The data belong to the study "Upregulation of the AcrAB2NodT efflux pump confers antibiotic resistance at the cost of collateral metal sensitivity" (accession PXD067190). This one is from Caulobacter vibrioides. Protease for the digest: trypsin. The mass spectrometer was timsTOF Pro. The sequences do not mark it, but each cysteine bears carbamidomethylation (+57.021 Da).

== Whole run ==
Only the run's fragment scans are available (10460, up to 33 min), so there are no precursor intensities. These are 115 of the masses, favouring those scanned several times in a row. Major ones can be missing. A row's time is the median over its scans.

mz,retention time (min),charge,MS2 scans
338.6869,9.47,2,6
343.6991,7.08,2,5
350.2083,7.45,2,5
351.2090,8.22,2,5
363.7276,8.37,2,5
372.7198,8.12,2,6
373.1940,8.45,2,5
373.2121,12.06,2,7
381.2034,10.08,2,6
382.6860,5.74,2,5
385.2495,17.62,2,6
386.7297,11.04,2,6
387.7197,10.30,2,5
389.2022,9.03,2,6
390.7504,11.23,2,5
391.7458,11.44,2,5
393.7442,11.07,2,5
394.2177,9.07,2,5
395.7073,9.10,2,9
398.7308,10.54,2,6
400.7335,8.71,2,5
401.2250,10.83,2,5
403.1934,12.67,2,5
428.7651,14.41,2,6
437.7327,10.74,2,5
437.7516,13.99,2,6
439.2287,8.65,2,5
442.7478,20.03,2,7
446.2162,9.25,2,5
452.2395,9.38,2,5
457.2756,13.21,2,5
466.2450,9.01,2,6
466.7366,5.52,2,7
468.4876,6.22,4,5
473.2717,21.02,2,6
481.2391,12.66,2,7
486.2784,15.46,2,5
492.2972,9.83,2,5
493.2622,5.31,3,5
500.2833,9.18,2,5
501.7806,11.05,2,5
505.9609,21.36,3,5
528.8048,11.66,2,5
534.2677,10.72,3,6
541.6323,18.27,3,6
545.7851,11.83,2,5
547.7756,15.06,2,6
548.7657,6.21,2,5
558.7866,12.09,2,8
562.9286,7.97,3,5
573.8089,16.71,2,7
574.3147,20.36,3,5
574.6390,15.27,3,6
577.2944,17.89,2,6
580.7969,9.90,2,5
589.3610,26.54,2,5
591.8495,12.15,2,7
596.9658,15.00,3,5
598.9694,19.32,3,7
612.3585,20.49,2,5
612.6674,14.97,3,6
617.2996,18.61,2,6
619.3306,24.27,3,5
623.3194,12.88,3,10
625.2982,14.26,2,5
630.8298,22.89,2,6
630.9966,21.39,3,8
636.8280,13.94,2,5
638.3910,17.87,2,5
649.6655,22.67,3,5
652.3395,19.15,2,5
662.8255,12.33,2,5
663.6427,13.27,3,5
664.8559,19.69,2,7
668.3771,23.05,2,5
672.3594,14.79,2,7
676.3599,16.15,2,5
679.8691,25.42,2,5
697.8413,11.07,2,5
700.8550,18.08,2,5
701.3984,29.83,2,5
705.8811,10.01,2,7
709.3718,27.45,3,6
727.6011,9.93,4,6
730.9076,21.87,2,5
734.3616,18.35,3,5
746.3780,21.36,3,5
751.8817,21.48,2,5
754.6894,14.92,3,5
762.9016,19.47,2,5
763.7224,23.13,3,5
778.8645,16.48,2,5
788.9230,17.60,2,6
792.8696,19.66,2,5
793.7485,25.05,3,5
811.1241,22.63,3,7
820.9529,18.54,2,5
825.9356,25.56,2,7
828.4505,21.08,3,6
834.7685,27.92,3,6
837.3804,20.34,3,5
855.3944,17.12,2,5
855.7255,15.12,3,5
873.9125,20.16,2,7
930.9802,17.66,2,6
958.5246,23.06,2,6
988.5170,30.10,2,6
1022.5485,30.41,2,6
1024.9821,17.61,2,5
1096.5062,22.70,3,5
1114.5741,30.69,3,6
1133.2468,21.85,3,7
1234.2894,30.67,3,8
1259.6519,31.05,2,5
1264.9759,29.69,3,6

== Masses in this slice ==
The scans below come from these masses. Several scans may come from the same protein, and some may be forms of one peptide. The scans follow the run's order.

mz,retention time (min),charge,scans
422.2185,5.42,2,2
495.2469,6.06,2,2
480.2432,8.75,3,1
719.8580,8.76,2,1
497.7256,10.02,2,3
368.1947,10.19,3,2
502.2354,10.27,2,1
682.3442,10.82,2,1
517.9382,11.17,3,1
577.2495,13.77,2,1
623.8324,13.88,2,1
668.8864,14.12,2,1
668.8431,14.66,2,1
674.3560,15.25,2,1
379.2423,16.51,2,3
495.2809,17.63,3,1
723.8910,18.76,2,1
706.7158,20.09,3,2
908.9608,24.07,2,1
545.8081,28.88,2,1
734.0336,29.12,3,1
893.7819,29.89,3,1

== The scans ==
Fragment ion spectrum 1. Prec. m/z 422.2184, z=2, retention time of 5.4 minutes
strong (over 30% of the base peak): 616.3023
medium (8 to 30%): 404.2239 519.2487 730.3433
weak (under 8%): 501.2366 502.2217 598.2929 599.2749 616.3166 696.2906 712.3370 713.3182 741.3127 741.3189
Explained peaks: 404.2239 [y3 +TQR], 519.2487 [y4 +D], 616.3023 [y5 +P], 730.3433 [y6 +N], 501.2366 [y4-H2O], 502.2217 [y4-NH3], 598.2929 [y5-H2O], 599.2749 [y5-NH3], 712.3370 [y6-H2O], 713.3182 [y6-NH3]
Ranked matches:
- INPDTQR 99%

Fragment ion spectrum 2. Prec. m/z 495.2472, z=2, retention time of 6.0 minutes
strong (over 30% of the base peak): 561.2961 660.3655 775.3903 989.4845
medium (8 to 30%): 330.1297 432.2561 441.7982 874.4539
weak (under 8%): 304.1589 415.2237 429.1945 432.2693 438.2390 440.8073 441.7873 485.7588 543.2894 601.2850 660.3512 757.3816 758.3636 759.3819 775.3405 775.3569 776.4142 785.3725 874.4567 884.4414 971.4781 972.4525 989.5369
Explained peaks: 304.1589 [y2 +ER], 432.2561 [y3 +K], 561.2961 [y4 +E], 660.3655 [y5 +V], 775.3903 [y6 +D], 874.4567 [y7 +V], 330.1297 [b3 +DVD], 429.1945 [b4 +V], 415.2237 [y3-NH3], 543.2894 [y4-H2O], 757.3816 [y6-H2O], 758.3636 [y6-NH3], 989.4845 [precursor]
Ranked matches:
- DVDVEKER 99%

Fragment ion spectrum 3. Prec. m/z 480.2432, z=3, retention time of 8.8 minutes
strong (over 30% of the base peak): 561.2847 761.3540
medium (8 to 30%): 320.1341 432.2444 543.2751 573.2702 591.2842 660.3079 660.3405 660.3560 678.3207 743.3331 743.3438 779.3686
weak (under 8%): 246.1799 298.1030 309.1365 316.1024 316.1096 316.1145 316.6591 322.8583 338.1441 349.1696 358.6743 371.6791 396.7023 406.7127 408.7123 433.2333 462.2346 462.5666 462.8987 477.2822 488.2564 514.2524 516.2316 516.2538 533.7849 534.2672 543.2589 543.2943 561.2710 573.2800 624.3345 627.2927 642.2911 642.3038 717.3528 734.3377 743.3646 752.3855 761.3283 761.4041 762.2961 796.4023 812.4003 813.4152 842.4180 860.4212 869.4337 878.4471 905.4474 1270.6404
Explained peaks: 246.1799 [y2 +VK], 432.2444 [y4 +GE], 561.2847 [y5 +E], 660.3560 [y6 +V], 761.4041 [y7 +T], 905.4474 [y9 +GS], 338.1441 [b3 +EAH], 534.2672 [b5 +PV], 591.2842 [b6 +G], 678.3207 [b7 +S], 779.3686 [b8 +T], 878.4471 [b9 +V], 543.2751 [y5-H2O], 320.1341 [b3-H2O], 516.2538 [b5-H2O], 573.2800 [b6-H2O], 660.3079 [b7-H2O], 761.3540 [b8-H2O], 860.4212 [b9-H2O], 298.1030 [internal EGE-H2O], 316.1145 [internal EGE]
Ranked matches:
- EAHPVGSTVEGEVK 99%

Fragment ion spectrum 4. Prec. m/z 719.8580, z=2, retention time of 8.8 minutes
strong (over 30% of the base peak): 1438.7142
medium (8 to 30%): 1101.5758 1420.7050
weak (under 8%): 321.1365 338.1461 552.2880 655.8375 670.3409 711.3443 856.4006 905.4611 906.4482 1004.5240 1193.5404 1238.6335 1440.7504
Explained peaks: 905.4611 [y9], 1004.5240 [y10 +V], 1101.5758 [y11 +P], 1238.6335 [y12 +H], 338.1461 [b3 +EAH], 1193.5404 [b12], 711.3443 [precursor-NH3^2], 1438.7142 [precursor]
Ranked matches:
- EAHPVGSTVEGEVK 90%

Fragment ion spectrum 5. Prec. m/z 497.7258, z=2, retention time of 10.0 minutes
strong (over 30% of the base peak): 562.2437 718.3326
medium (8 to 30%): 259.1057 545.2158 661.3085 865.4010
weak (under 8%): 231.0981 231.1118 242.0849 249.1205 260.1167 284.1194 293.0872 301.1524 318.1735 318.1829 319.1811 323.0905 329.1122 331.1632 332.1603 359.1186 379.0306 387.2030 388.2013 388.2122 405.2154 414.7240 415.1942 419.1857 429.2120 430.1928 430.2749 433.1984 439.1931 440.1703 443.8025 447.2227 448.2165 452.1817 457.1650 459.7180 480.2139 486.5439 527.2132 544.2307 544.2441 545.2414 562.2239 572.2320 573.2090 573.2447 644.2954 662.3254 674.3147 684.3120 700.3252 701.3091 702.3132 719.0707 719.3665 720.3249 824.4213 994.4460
Explained peaks: 318.1735 [y3 +NGK], 447.2227 [y4 +E], 562.2437 [y5 +D], 661.3085 [y6 +V], 331.1632 [y6^2], 718.3326 [y7 +G], 865.4010 [y8 +F], 433.1984 [y8^2], 301.1524 [y3-NH3], 429.2120 [y4-H2O], 430.1928 [y4-NH3], 544.2307 [y5-H2O], 545.2158 [y5-NH3], 644.2954 [y6-NH3], 700.3252 [y7-H2O], 701.3091 [y7-NH3], 259.1057 [b2-H2O], 415.1942 [b4-H2O], 249.1205 [a2], 994.4460 [precursor], 359.1186 [internal DEN]
Ranked matches:
- EFGVDENGK 99%

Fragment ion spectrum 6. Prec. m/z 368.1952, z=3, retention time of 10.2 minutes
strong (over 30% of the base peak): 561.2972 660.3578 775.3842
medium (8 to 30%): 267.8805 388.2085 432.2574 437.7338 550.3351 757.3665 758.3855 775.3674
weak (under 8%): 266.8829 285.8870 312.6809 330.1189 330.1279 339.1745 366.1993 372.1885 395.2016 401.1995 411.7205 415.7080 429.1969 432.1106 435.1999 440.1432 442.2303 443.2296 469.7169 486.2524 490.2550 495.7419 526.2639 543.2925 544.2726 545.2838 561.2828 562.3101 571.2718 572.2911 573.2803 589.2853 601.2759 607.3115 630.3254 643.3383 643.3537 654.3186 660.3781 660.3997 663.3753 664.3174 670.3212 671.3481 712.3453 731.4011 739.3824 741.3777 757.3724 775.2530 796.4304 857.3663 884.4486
Relative to scan 2, this peptide measures about 113.08 Da heavier. The peaks in common include scan 2's y3, y4, y5 and y6.
Explained peaks: 432.2574 [y3 +KER], 561.2972 [y4 +E], 660.3578 [y5 +V], 775.3842 [y6 +D], 388.2085 [y6^2], 437.7338 [y7^2 +V], 543.2925 [y4-H2O], 544.2726 [y4-NH3], 643.3383 [y5-NH3], 757.3724 [y6-H2O], 486.2524 [y8-H2O^2], 330.1279 [internal DVD], 429.1969 [internal DVDV]
Ranked matches:
- LDVDVEKER 99%

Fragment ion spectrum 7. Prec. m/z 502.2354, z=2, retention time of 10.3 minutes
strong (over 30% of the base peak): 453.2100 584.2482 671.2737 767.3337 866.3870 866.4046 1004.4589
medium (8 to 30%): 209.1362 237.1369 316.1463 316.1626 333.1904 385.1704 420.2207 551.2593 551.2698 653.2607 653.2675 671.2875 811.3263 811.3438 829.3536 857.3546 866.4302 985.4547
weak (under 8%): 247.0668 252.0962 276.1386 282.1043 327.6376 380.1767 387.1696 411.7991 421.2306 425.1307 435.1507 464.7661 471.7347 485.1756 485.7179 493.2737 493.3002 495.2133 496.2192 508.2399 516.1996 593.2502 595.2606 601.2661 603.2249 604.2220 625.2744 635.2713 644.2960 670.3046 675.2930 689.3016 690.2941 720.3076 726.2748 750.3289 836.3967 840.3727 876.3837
Explained peaks: 333.1904 [y2 +WK], 420.2207 [y3 +S], 551.2698 [y4 +M], 276.1386 [y4^2], 767.3337 [y6 +TD], 866.4046 [y7 +V], 237.1369 [b2 +HV], 453.2100 [b4 +TD], 584.2482 [b5 +M], 671.2875 [b6 +S], 857.3546 [b7 +W], 316.1626 [y2-NH3], 653.2675 [b6-H2O], 209.1362 [a2], 435.1507 [internal TDMS]
Ranked matches:
- HVTDMSWK 99%

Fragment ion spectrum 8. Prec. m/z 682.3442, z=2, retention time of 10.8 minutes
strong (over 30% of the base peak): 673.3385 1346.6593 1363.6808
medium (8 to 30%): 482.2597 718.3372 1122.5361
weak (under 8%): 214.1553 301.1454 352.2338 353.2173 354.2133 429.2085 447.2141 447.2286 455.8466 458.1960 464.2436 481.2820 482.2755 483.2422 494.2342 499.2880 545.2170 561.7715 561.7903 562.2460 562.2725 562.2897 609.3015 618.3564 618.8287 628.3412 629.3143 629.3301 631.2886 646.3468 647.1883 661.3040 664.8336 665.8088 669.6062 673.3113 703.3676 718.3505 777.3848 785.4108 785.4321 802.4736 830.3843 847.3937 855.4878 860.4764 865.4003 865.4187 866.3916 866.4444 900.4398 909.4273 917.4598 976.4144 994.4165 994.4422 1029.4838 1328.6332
Compared with scan 5, the neutral mass is about 369.24 Da heavier. The peaks in common include that scan's y4, y5, y6, y7 and y8.
Explained peaks: 447.2141 [y4], 562.2460 [y5 +D], 661.3040 [y6 +V], 718.3372 [y7 +G], 865.4003 [y8 +F], 994.4422 [y9 +E], 1122.5361 [y10 +K], 561.7715 [y10^2], 499.2880 [b4], 646.3468 [b5 +F], 703.3676 [b6 +G], 917.4598 [b8 +VD], 609.3015 [b11^2 +ENG], 301.1454 [y3-NH3], 429.2085 [y4-H2O], 545.2170 [y5-NH3], 847.3937 [y8-H2O], 976.4144 [y9-H2O], 352.2338 [b3-H2O], 353.2173 [b3-NH3], 481.2820 [b4-H2O], 482.2597 [b4-NH3], 628.3412 [b5-H2O], 629.3301 [b5-NH3], 785.4108 [b7-NH3], 900.4398 [b8-NH3], 1029.4838 [b9-NH3], 214.1553 [a2], 618.3564 [a5], 673.3385 [precursor-H2O^2], 1363.6808 [precursor]
Ranked matches:
- QLKEFGVDENGK 99%

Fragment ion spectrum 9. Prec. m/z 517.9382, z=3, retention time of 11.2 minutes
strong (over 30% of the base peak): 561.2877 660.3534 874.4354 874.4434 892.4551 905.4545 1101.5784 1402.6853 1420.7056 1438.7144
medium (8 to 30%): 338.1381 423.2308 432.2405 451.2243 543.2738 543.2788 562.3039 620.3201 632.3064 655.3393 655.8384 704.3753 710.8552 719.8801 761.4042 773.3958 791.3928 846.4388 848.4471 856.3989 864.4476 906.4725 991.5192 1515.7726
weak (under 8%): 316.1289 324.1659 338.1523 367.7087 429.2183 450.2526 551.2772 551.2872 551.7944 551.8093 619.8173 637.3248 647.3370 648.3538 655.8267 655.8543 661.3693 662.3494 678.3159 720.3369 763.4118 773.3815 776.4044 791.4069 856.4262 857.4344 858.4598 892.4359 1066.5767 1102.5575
Against scan 3, this peptide measures about 113.09 Da heavier. Shared peaks include that scan's y4, y5, y6, y7 and y9. Shifted by that mass: scan 3's b3 to 451.2243 (b4 here), b6 to 704.3753 (b7 here), b7 to 791.4069 (b8 here), b8 to 892.4551 (b9 here), b9 to 991.5192 (b10 here).
Explained peaks: 432.2405 [y4], 561.2877 [y5 +E], 660.3534 [y6 +V], 761.4042 [y7 +T], 848.4471 [y8 +S], 905.4545 [y9 +G], 1101.5784 [y11 +PV], 551.2872 [y11^2], 619.8173 [y12^2 +H], 655.3393 [y13^2 +A], 1438.7144 [y14 +E], 451.2243 [b4], 704.3753 [b7 +PVG], 791.4069 [b8 +S], 892.4551 [b9 +T], 991.5192 [b10 +V], 543.2788 [y5-H2O], 1420.7056 [y14-H2O], 710.8552 [y14-H2O^2], 773.3958 [b8-H2O], 874.4434 [b9-H2O], 1102.5575 [b11-H2O], 423.2308 [a4], 763.4118 [a8], 776.4044 [precursor^2], 655.8384 [y13^2 isotope]
Ranked matches:
- LEAHPVGSTVEGEVK 99%

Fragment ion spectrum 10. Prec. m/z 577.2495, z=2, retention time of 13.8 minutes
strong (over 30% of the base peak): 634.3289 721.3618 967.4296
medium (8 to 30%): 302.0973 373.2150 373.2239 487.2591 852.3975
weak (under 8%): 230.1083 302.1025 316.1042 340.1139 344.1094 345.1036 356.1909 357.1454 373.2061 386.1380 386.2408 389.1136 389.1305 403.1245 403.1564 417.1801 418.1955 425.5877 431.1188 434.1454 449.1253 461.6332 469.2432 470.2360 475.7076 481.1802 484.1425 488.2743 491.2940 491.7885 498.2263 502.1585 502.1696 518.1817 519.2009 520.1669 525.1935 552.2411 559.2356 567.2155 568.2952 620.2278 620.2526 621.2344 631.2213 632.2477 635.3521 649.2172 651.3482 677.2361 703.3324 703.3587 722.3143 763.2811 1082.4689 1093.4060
Explained peaks: 373.2150 [y3 +PTR], 487.2591 [y4 +N], 634.3289 [y5 +F], 721.3618 [y6 +S], 852.3975 [y7 +M], 967.4296 [y8 +D], 1082.4689 [y9 +D], 302.0973 [b3 +ADD], 520.1669 [b5 +MS], 356.1909 [y3-NH3], 469.2432 [y4-H2O], 470.2360 [y4-NH3], 703.3587 [y6-H2O], 418.1955 [y7-NH3^2], 475.7076 [y8-NH3^2], 502.1585 [b5-H2O], 649.2172 [b6-H2O], 763.2811 [b7-H2O]
Ranked matches:
- ADDMSFNPTR 99%

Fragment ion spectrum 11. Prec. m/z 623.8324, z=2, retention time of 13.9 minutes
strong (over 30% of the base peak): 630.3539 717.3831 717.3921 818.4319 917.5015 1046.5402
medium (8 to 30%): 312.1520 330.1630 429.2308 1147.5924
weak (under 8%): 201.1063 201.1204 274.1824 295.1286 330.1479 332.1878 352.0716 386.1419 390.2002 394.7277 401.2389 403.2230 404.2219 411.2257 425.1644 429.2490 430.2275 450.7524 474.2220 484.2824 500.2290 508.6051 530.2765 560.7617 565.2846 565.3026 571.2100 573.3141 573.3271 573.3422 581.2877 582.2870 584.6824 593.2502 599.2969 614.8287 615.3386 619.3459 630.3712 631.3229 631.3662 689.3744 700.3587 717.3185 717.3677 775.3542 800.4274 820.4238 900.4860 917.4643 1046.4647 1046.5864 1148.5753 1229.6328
Explained peaks: 274.1824 [y2 +VR], 403.2230 [y3 +E], 573.3422 [y5 +GI], 630.3539 [y6 +G], 717.3921 [y7 +S], 818.4319 [y8 +T], 917.5015 [y9 +V], 1046.5402 [y10 +E], 1147.5924 [y11 +T], 201.1204 [b2 +VT], 330.1630 [b3 +E], 429.2308 [b4 +V], 530.2765 [b5 +T], 700.3587 [y7-NH3], 800.4274 [y8-H2O], 900.4860 [y9-NH3], 565.3026 [y11-H2O^2], 312.1520 [b3-H2O], 411.2257 [b4-H2O], 599.2969 [b6-H2O], 401.2389 [a4], 614.8287 [precursor-H2O^2]
Ranked matches:
- VTEVTSGGIEVR 99%

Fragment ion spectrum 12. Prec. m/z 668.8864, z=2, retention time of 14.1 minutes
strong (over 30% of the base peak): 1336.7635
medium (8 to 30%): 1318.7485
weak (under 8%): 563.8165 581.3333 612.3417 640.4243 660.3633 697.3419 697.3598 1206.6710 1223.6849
Explained peaks: 640.4243 [y5], 563.8165 [y10^2], 1223.6849 [y11 +P], 612.3417 [y11^2], 697.3598 [b7], 1206.6710 [y11-NH3], 660.3633 [precursor-NH3^2], 1336.7635 [precursor]
Ranked matches:
- LPGSQVDIRPVR 90%

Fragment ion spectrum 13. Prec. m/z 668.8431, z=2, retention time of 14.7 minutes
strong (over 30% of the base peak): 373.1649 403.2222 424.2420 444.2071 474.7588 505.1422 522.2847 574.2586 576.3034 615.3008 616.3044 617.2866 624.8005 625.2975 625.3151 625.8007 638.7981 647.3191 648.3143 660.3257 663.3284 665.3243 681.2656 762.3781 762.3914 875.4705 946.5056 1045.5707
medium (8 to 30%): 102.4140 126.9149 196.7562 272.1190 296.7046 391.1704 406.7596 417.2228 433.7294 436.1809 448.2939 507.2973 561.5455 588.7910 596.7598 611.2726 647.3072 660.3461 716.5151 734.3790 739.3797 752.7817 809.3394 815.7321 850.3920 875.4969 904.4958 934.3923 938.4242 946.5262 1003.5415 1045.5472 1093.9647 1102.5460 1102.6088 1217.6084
Explained peaks: 663.3284 [b6], 762.3914 [b7 +V], 875.4705 [b8 +L], 946.5056 [b9 +A], 1045.5707 [b10 +V], 1102.6088 [b11 +G], 1217.6084 [b12 +D], 373.1649 [y4-H2O], 444.2071 [y5-H2O], 660.3257 [precursor-NH3^2]
Ranked matches:
- VNHPSQVLAVGDT 99%

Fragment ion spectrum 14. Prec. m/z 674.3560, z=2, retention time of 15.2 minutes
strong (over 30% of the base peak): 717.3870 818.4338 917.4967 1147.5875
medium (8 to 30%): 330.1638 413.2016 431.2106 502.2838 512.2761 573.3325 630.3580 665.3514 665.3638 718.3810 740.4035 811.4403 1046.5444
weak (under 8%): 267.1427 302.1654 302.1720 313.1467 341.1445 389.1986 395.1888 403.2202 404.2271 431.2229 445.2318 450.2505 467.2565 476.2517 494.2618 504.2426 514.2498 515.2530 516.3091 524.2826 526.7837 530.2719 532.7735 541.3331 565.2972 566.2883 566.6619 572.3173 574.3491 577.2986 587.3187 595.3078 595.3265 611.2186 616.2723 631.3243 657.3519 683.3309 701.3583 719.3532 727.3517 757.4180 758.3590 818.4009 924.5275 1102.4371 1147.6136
Relative to scan 11, the neutral mass is about 101.05 Da heavier. The peaks in common include scan 11's y3, y5, y6, y7, y8, y9, y10 and y11. Shifted by that mass: that scan's b2 to 302.1720 (b3 here), b3 to 431.2106 (b4 here), b4 to 530.2719 (b5 here), b5 to 631.3243 (b6 here).
Explained peaks: 403.2202 [y3 +EVR], 516.3091 [y4 +I], 573.3325 [y5 +G], 630.3580 [y6 +G], 717.3870 [y7 +S], 818.4338 [y8 +T], 917.4967 [y9 +V], 1046.5444 [y10 +E], 1147.5875 [y11 +T], 302.1720 [b3 +TVT], 431.2106 [b4 +E], 530.2719 [b5 +V], 631.3243 [b6 +T], 450.2505 [y9-H2O^2], 515.2530 [y10-NH3^2], 565.2972 [y11-H2O^2], 413.2016 [b4-H2O], 512.2761 [b5-H2O], 502.2838 [a5], 665.3514 [precursor-H2O^2], 330.1638 [internal VTE]
Ranked matches:
- TVTEVTSGGIEVR 99%

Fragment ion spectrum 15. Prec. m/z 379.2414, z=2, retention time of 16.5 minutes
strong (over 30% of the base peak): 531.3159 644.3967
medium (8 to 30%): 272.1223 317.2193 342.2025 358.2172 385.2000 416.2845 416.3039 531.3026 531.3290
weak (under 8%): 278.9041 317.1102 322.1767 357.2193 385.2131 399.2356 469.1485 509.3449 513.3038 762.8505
Explained peaks: 317.2193 [y3 +GLK], 416.2845 [y4 +V], 531.3159 [y5 +D], 644.3967 [y6 +I], 342.2025 [b3 +IID], 513.3038 [y5-H2O], 272.1223 [internal DVG]
Ranked matches:
- IIDVGLK 99%

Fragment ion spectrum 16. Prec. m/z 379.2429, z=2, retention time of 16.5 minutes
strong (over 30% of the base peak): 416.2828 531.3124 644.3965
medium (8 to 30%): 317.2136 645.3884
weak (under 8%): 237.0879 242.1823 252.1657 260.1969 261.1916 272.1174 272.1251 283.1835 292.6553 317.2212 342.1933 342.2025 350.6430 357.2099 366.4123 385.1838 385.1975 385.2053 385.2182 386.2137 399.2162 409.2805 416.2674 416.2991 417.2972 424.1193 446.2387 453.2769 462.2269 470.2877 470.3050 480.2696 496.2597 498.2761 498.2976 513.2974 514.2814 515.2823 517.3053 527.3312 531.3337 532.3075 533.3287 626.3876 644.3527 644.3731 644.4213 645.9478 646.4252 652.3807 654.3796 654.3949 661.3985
The same precursor as scan 15 and at about the same time. The peaks in common include that scan's b3, y3, y4, y5 and y6.
Explained peaks: 260.1969 [y2 +LK], 317.2212 [y3 +G], 416.2828 [y4 +V], 531.3124 [y5 +D], 644.3965 [y6 +I], 342.2025 [b3 +IID], 498.2976 [b5 +VG], 513.2974 [y5-H2O], 514.2814 [y5-NH3], 626.3876 [y6-H2O], 272.1251 [internal DVG], 385.2053 [internal IDVG]
Ranked matches:
- IIDVGLK 98%

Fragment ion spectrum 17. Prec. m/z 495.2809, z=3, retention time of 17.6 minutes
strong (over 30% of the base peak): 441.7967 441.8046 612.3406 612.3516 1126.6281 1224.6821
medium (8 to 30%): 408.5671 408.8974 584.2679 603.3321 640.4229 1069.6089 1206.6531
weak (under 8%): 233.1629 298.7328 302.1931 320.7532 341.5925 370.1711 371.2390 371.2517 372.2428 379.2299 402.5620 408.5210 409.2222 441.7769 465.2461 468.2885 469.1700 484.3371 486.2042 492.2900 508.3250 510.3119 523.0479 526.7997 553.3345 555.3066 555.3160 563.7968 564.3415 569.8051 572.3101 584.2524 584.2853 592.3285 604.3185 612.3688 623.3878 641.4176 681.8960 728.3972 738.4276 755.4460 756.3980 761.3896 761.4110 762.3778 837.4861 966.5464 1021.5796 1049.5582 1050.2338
Explained peaks: 371.2390 [y3 +PVR], 640.4229 [y5 +IR], 755.4460 [y6 +D], 1069.6089 [y9 +SQV], 1126.6281 [y10 +G], 408.5671 [y11^3 +P], 510.3119 [y4-NH3], 738.4276 [y6-NH3], 837.4861 [y7-NH3], 526.7997 [y9-NH3^2], 555.3066 [y10-NH3^2], 1206.6531 [y11-NH3], 233.1629 [a2], 370.1711 [internal PGSQ], 584.2679 [internal PGSQVD], 408.8974 [y11^3 isotope]
Ranked matches:
- FLPGSQVDIRPVR 99%

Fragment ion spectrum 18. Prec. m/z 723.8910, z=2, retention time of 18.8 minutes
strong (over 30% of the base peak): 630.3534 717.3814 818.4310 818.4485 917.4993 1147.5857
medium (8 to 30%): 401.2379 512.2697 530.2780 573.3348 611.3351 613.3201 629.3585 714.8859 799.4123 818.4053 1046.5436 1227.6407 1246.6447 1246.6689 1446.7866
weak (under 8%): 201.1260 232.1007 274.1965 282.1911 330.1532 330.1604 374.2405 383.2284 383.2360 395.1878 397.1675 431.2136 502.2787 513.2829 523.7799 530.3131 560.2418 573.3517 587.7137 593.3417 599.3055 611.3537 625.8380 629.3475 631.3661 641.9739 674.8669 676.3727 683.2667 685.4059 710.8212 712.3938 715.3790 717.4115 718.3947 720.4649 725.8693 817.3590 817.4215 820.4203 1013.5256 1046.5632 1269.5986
Relative to scan 14, the neutral mass is about 99.07 Da heavier. Recurring here: scan 14's y5, y6, y7, y8, y9, y10 and y11. Moved by the same mass: scan 14's b3 to 401.2379 (b4 here), b4 to 530.2780 (b5 here), b5 to 629.3475 (b6 here).
Explained peaks: 573.3348 [y5], 630.3534 [y6 +G], 717.3814 [y7 +S], 818.4310 [y8 +T], 917.4993 [y9 +V], 1046.5436 [y10 +E], 523.7799 [y10^2], 1147.5857 [y11 +T], 1246.6689 [y12 +V], 201.1260 [b2 +VT], 401.2379 [b4 +VT], 530.2780 [b5 +E], 629.3475 [b6 +V], 817.4215 [b8 +TS], 613.3201 [y6-NH3], 383.2284 [b4-H2O], 512.2697 [b5-H2O], 611.3351 [b6-H2O], 712.3938 [b7-H2O], 799.4123 [b8-H2O], 714.8859 [precursor-H2O^2], 715.3790 [precursor-NH3^2], 431.2136 [internal TVTE]
Ranked matches:
- VTVTEVTSGGIEVR 99%

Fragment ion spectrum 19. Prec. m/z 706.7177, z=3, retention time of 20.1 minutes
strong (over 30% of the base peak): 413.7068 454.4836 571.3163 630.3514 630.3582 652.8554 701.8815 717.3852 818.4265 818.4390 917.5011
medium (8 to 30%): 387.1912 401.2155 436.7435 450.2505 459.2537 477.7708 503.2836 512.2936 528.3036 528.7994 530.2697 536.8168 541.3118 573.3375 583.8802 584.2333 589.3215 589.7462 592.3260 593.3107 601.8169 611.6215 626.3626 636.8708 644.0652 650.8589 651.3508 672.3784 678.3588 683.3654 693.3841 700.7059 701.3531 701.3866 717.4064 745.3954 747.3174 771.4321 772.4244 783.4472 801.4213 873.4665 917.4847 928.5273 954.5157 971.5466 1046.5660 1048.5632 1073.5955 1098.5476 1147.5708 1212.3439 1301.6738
Compared with scan 18, this peptide measures about 671.36 Da heavier. Shared peaks include scan 18's y5, y6, y7, y8, y9 and y10.
Explained peaks: 573.3375 [y5], 630.3582 [y6 +G], 717.3852 [y7 +S], 818.4390 [y8 +T], 917.5011 [y9 +V], 459.2537 [y9^2], 1046.5660 [y10 +E], 571.3163 [b5], 672.3784 [b6 +T], 771.4321 [b7 +V], 436.7435 [b8^2 +T], 971.5466 [b9 +V], 650.8589 [b12^2 +TEV], 701.3866 [b13^2 +T], 801.4213 [y8-NH3], 401.2155 [y8-NH3^2], 450.2505 [y9-H2O^2], 954.5157 [b9-NH3], 477.7708 [b9-NH3^2], 592.3260 [b11-H2O^2], 700.7059 [precursor-H2O^3]
Ranked matches:
- KNQTVTVTVTEVTSGGIEVR 99%

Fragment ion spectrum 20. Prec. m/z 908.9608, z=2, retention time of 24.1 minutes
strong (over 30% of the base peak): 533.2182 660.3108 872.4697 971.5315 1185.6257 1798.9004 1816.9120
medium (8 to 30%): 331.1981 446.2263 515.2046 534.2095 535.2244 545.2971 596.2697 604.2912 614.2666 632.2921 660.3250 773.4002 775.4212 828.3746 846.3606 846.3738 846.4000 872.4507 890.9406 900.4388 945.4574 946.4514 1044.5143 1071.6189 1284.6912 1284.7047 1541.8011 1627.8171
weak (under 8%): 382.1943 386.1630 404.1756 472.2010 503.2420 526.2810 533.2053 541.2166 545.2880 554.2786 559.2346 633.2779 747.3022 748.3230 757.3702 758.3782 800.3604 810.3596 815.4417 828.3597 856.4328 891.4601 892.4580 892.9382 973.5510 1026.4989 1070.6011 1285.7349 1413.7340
Explained peaks: 331.1981 [y3 +PSK], 446.2263 [y4 +D], 545.2971 [y5 +V], 660.3250 [y6 +D], 773.4002 [y7 +L], 872.4697 [y8 +V], 971.5315 [y9 +V], 1070.6011 [y10 +V], 1185.6257 [y11 +D], 1284.7047 [y12 +V], 1413.7340 [y13 +E], 1541.8011 [y14 +Q], 404.1756 [b4], 533.2182 [b5 +E], 632.2921 [b6 +V], 747.3022 [b7 +D], 846.3738 [b8 +V], 945.4574 [b9 +V], 1044.5143 [b10 +V], 856.4328 [y16-H2O^2], 386.1630 [b4-H2O], 515.2046 [b5-H2O], 614.2666 [b6-H2O], 828.3746 [b8-H2O], 1026.4989 [b10-H2O], 604.2912 [a6], 900.4388 [precursor-NH3^2], 1816.9120 [precursor], 472.2010 [internal QEVD]
Ranked matches:
- STSQEVDVVVLDVDPSK 99%

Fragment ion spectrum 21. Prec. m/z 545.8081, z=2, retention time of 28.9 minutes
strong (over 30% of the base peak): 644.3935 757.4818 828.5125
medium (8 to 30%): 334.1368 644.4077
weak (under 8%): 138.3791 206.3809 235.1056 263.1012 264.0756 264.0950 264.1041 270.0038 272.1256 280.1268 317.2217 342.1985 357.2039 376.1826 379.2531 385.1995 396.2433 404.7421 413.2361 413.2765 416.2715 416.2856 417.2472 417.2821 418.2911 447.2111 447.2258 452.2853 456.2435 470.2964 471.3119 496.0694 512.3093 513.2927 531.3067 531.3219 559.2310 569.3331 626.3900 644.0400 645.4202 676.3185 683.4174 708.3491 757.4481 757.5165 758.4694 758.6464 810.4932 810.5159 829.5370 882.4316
Against scan 16, the neutral mass is about 333.13 Da heavier. The peaks in common include scan 16's y3, y4, y5 and y6.
Explained peaks: 317.2217 [y3 +GLK], 416.2856 [y4 +V], 531.3067 [y5 +D], 644.3935 [y6 +I], 757.4818 [y7 +I], 828.5125 [y8 +A], 263.1012 [b2 +DF], 334.1368 [b3 +A], 447.2258 [b4 +I], 513.2927 [y5-H2O], 626.3900 [y6-H2O], 810.5159 [y8-H2O], 235.1056 [a2], 342.1985 [internal IID], 413.2361 [internal AIID]
Ranked matches:
- DFAIIDVGLK 99%

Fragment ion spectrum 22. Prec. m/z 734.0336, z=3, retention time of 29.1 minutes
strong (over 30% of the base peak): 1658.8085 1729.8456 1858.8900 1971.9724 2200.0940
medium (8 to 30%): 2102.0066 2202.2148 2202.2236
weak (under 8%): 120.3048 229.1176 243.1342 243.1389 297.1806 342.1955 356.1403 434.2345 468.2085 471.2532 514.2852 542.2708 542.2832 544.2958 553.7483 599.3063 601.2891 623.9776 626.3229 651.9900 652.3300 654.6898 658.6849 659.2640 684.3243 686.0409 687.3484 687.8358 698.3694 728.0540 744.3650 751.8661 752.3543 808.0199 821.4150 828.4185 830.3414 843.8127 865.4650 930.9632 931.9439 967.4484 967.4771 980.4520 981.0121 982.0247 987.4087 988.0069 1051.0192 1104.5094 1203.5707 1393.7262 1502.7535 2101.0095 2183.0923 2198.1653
Explained peaks: 434.2345 [y3 +WTK], 967.4484 [y8], 1104.5094 [y9 +H], 1203.5707 [y10 +V], 687.3484 [y12^2 +GL], 1502.7535 [y13 +E], 751.8661 [y13^2], 1658.8085 [y15 +GV], 1729.8456 [y16 +A], 1858.8900 [y17 +E], 1971.9724 [y18 +L], 2101.0095 [y19 +E], 1051.0192 [y19^2], 229.1176 [b2 +VE], 471.2532 [b4 +LE], 542.2832 [b5 +A], 599.3063 [b6 +G], 698.3694 [b7 +V], 821.4150 [y15-NH3^2], 514.2852 [a5], 2200.0940 [precursor], 243.1342 [internal EL], 2102.0066 [y19 isotope]
Ranked matches:
- VELEAGVEGLVHVSEMSWTK 99%

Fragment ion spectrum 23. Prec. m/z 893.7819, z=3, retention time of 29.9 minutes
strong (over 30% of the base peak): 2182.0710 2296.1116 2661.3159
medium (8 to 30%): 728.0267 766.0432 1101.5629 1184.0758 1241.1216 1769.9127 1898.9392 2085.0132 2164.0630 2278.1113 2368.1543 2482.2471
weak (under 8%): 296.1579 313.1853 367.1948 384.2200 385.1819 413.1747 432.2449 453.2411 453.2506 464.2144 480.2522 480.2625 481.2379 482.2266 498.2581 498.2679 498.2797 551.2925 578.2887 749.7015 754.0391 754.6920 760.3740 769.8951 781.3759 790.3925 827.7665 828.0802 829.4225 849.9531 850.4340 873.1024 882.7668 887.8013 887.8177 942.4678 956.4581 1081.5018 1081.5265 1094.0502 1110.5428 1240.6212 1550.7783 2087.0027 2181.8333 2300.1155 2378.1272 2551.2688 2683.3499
Against scan 9, the neutral mass is about 1127.53 Da heavier. Shared peaks include that scan's y4, y11 and y11^2.
Explained peaks: 432.2449 [y4], 1101.5629 [y11], 551.2925 [y11^2], 1769.9127 [y17], 1898.9392 [y18 +E], 2085.0132 [y19 +W], 2182.0710 [y20 +P], 2296.1116 [y21 +N], 1184.0758 [y22^2 +A], 1240.6212 [y23^2 +L], 2551.2688 [y24 +A], 313.1853 [b3 +QAL], 384.2200 [b4 +A], 498.2679 [b5 +N], 2164.0630 [y20-H2O], 2278.1113 [y21-H2O], 296.1579 [b3-NH3], 367.1948 [b4-NH3], 480.2522 [b5-H2O], 481.2379 [b5-NH3], 578.2887 [b6-NH3], 1110.5428 [b10-H2O], 781.3759 [b14-NH3^2], 829.4225 [b15-H2O^2], 1241.1216 [y23^2 isotope]
Ranked matches:
- QALANPWEAFLEAHPVGSTVEGEVK 99%

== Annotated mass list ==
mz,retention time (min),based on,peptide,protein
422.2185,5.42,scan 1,INPDTQR,30S ribosomal protein S1 (A0A0H3CCW5)
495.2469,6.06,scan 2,DVDVEKER,30S ribosomal protein S1 (A0A0H3CCW5)
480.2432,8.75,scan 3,EAHPVGSTVEGEVK,30S ribosomal protein S1 (A0A0H3CCW5)
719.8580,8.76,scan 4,EAHPVGSTVEGEVK,30S ribosomal protein S1 (A0A0H3CCW5)
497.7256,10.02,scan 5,EFGVDENGK,30S ribosomal protein S1 (A0A0H3CCW5)
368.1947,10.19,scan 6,LDVDVEKER,30S ribosomal protein S1 (A0A0H3CCW5)
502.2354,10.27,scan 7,HVTDMSWK,30S ribosomal protein S1 (A0A0H3CCW5)
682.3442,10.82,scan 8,QLKEFGVDENGK,30S ribosomal protein S1 (A0A0H3CCW5)
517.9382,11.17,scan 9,LEAHPVGSTVEGEVK,30S ribosomal protein S1 (A0A0H3CCW5)
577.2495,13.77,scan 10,ADDMSFNPTR,30S ribosomal protein S1 (A0A0H3CCW5)
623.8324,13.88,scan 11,VTEVTSGGIEVR,30S ribosomal protein S1 (A0A0H3CCW5)
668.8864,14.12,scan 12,LPGSQVDIRPVR,30S ribosomal protein S1 (A0A0H3CCW5)
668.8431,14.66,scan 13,VNHPSQVLAVGDT,30S ribosomal protein S1 (A0A0H3CCW5)
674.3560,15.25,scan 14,TVTEVTSGGIEVR,30S ribosomal protein S1 (A0A0H3CCW5)
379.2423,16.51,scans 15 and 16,IIDVGLK,30S ribosomal protein S1 (A0A0H3CCW5)
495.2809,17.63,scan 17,FLPGSQVDIRPVR,30S ribosomal protein S1 (A0A0H3CCW5)
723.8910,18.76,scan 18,VTVTEVTSGGIEVR,30S ribosomal protein S1 (A0A0H3CCW5)
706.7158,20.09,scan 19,KNQTVTVTVTEVTSGGIEVR,30S ribosomal protein S1 (A0A0H3CCW5)
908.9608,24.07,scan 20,STSQEVDVVVLDVDPSK,30S ribosomal protein S1 (A0A0H3CCW5)
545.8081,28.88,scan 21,DFAIIDVGLK,30S ribosomal protein S1 (A0A0H3CCW5)
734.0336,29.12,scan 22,VELEAGVEGLVHVSEMSWTK,30S ribosomal protein S1 (A0A0H3CCW5)
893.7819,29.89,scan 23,QALANPWEAFLEAHPVGSTVEGEVK,30S ribosomal protein S1 (A0A0H3CCW5)

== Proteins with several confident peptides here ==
- Scans 1, 2, 3, 4, 5, 6, 7, 8, 9, 10, 11, 12, 13, 14, 15, 16, 17, 18, 19, 20, 21, 22 and 23: 21 peptides of 30S ribosomal protein S1 (CCNA_03702, A0A0H3CCW5). These scans cover residues 2-11, 43-52, 58-69, 140-152, 229-236, 238-250, 258-264, 304-323, 333-349, 358-382, 430-438 and 458-477 of its 569 residues.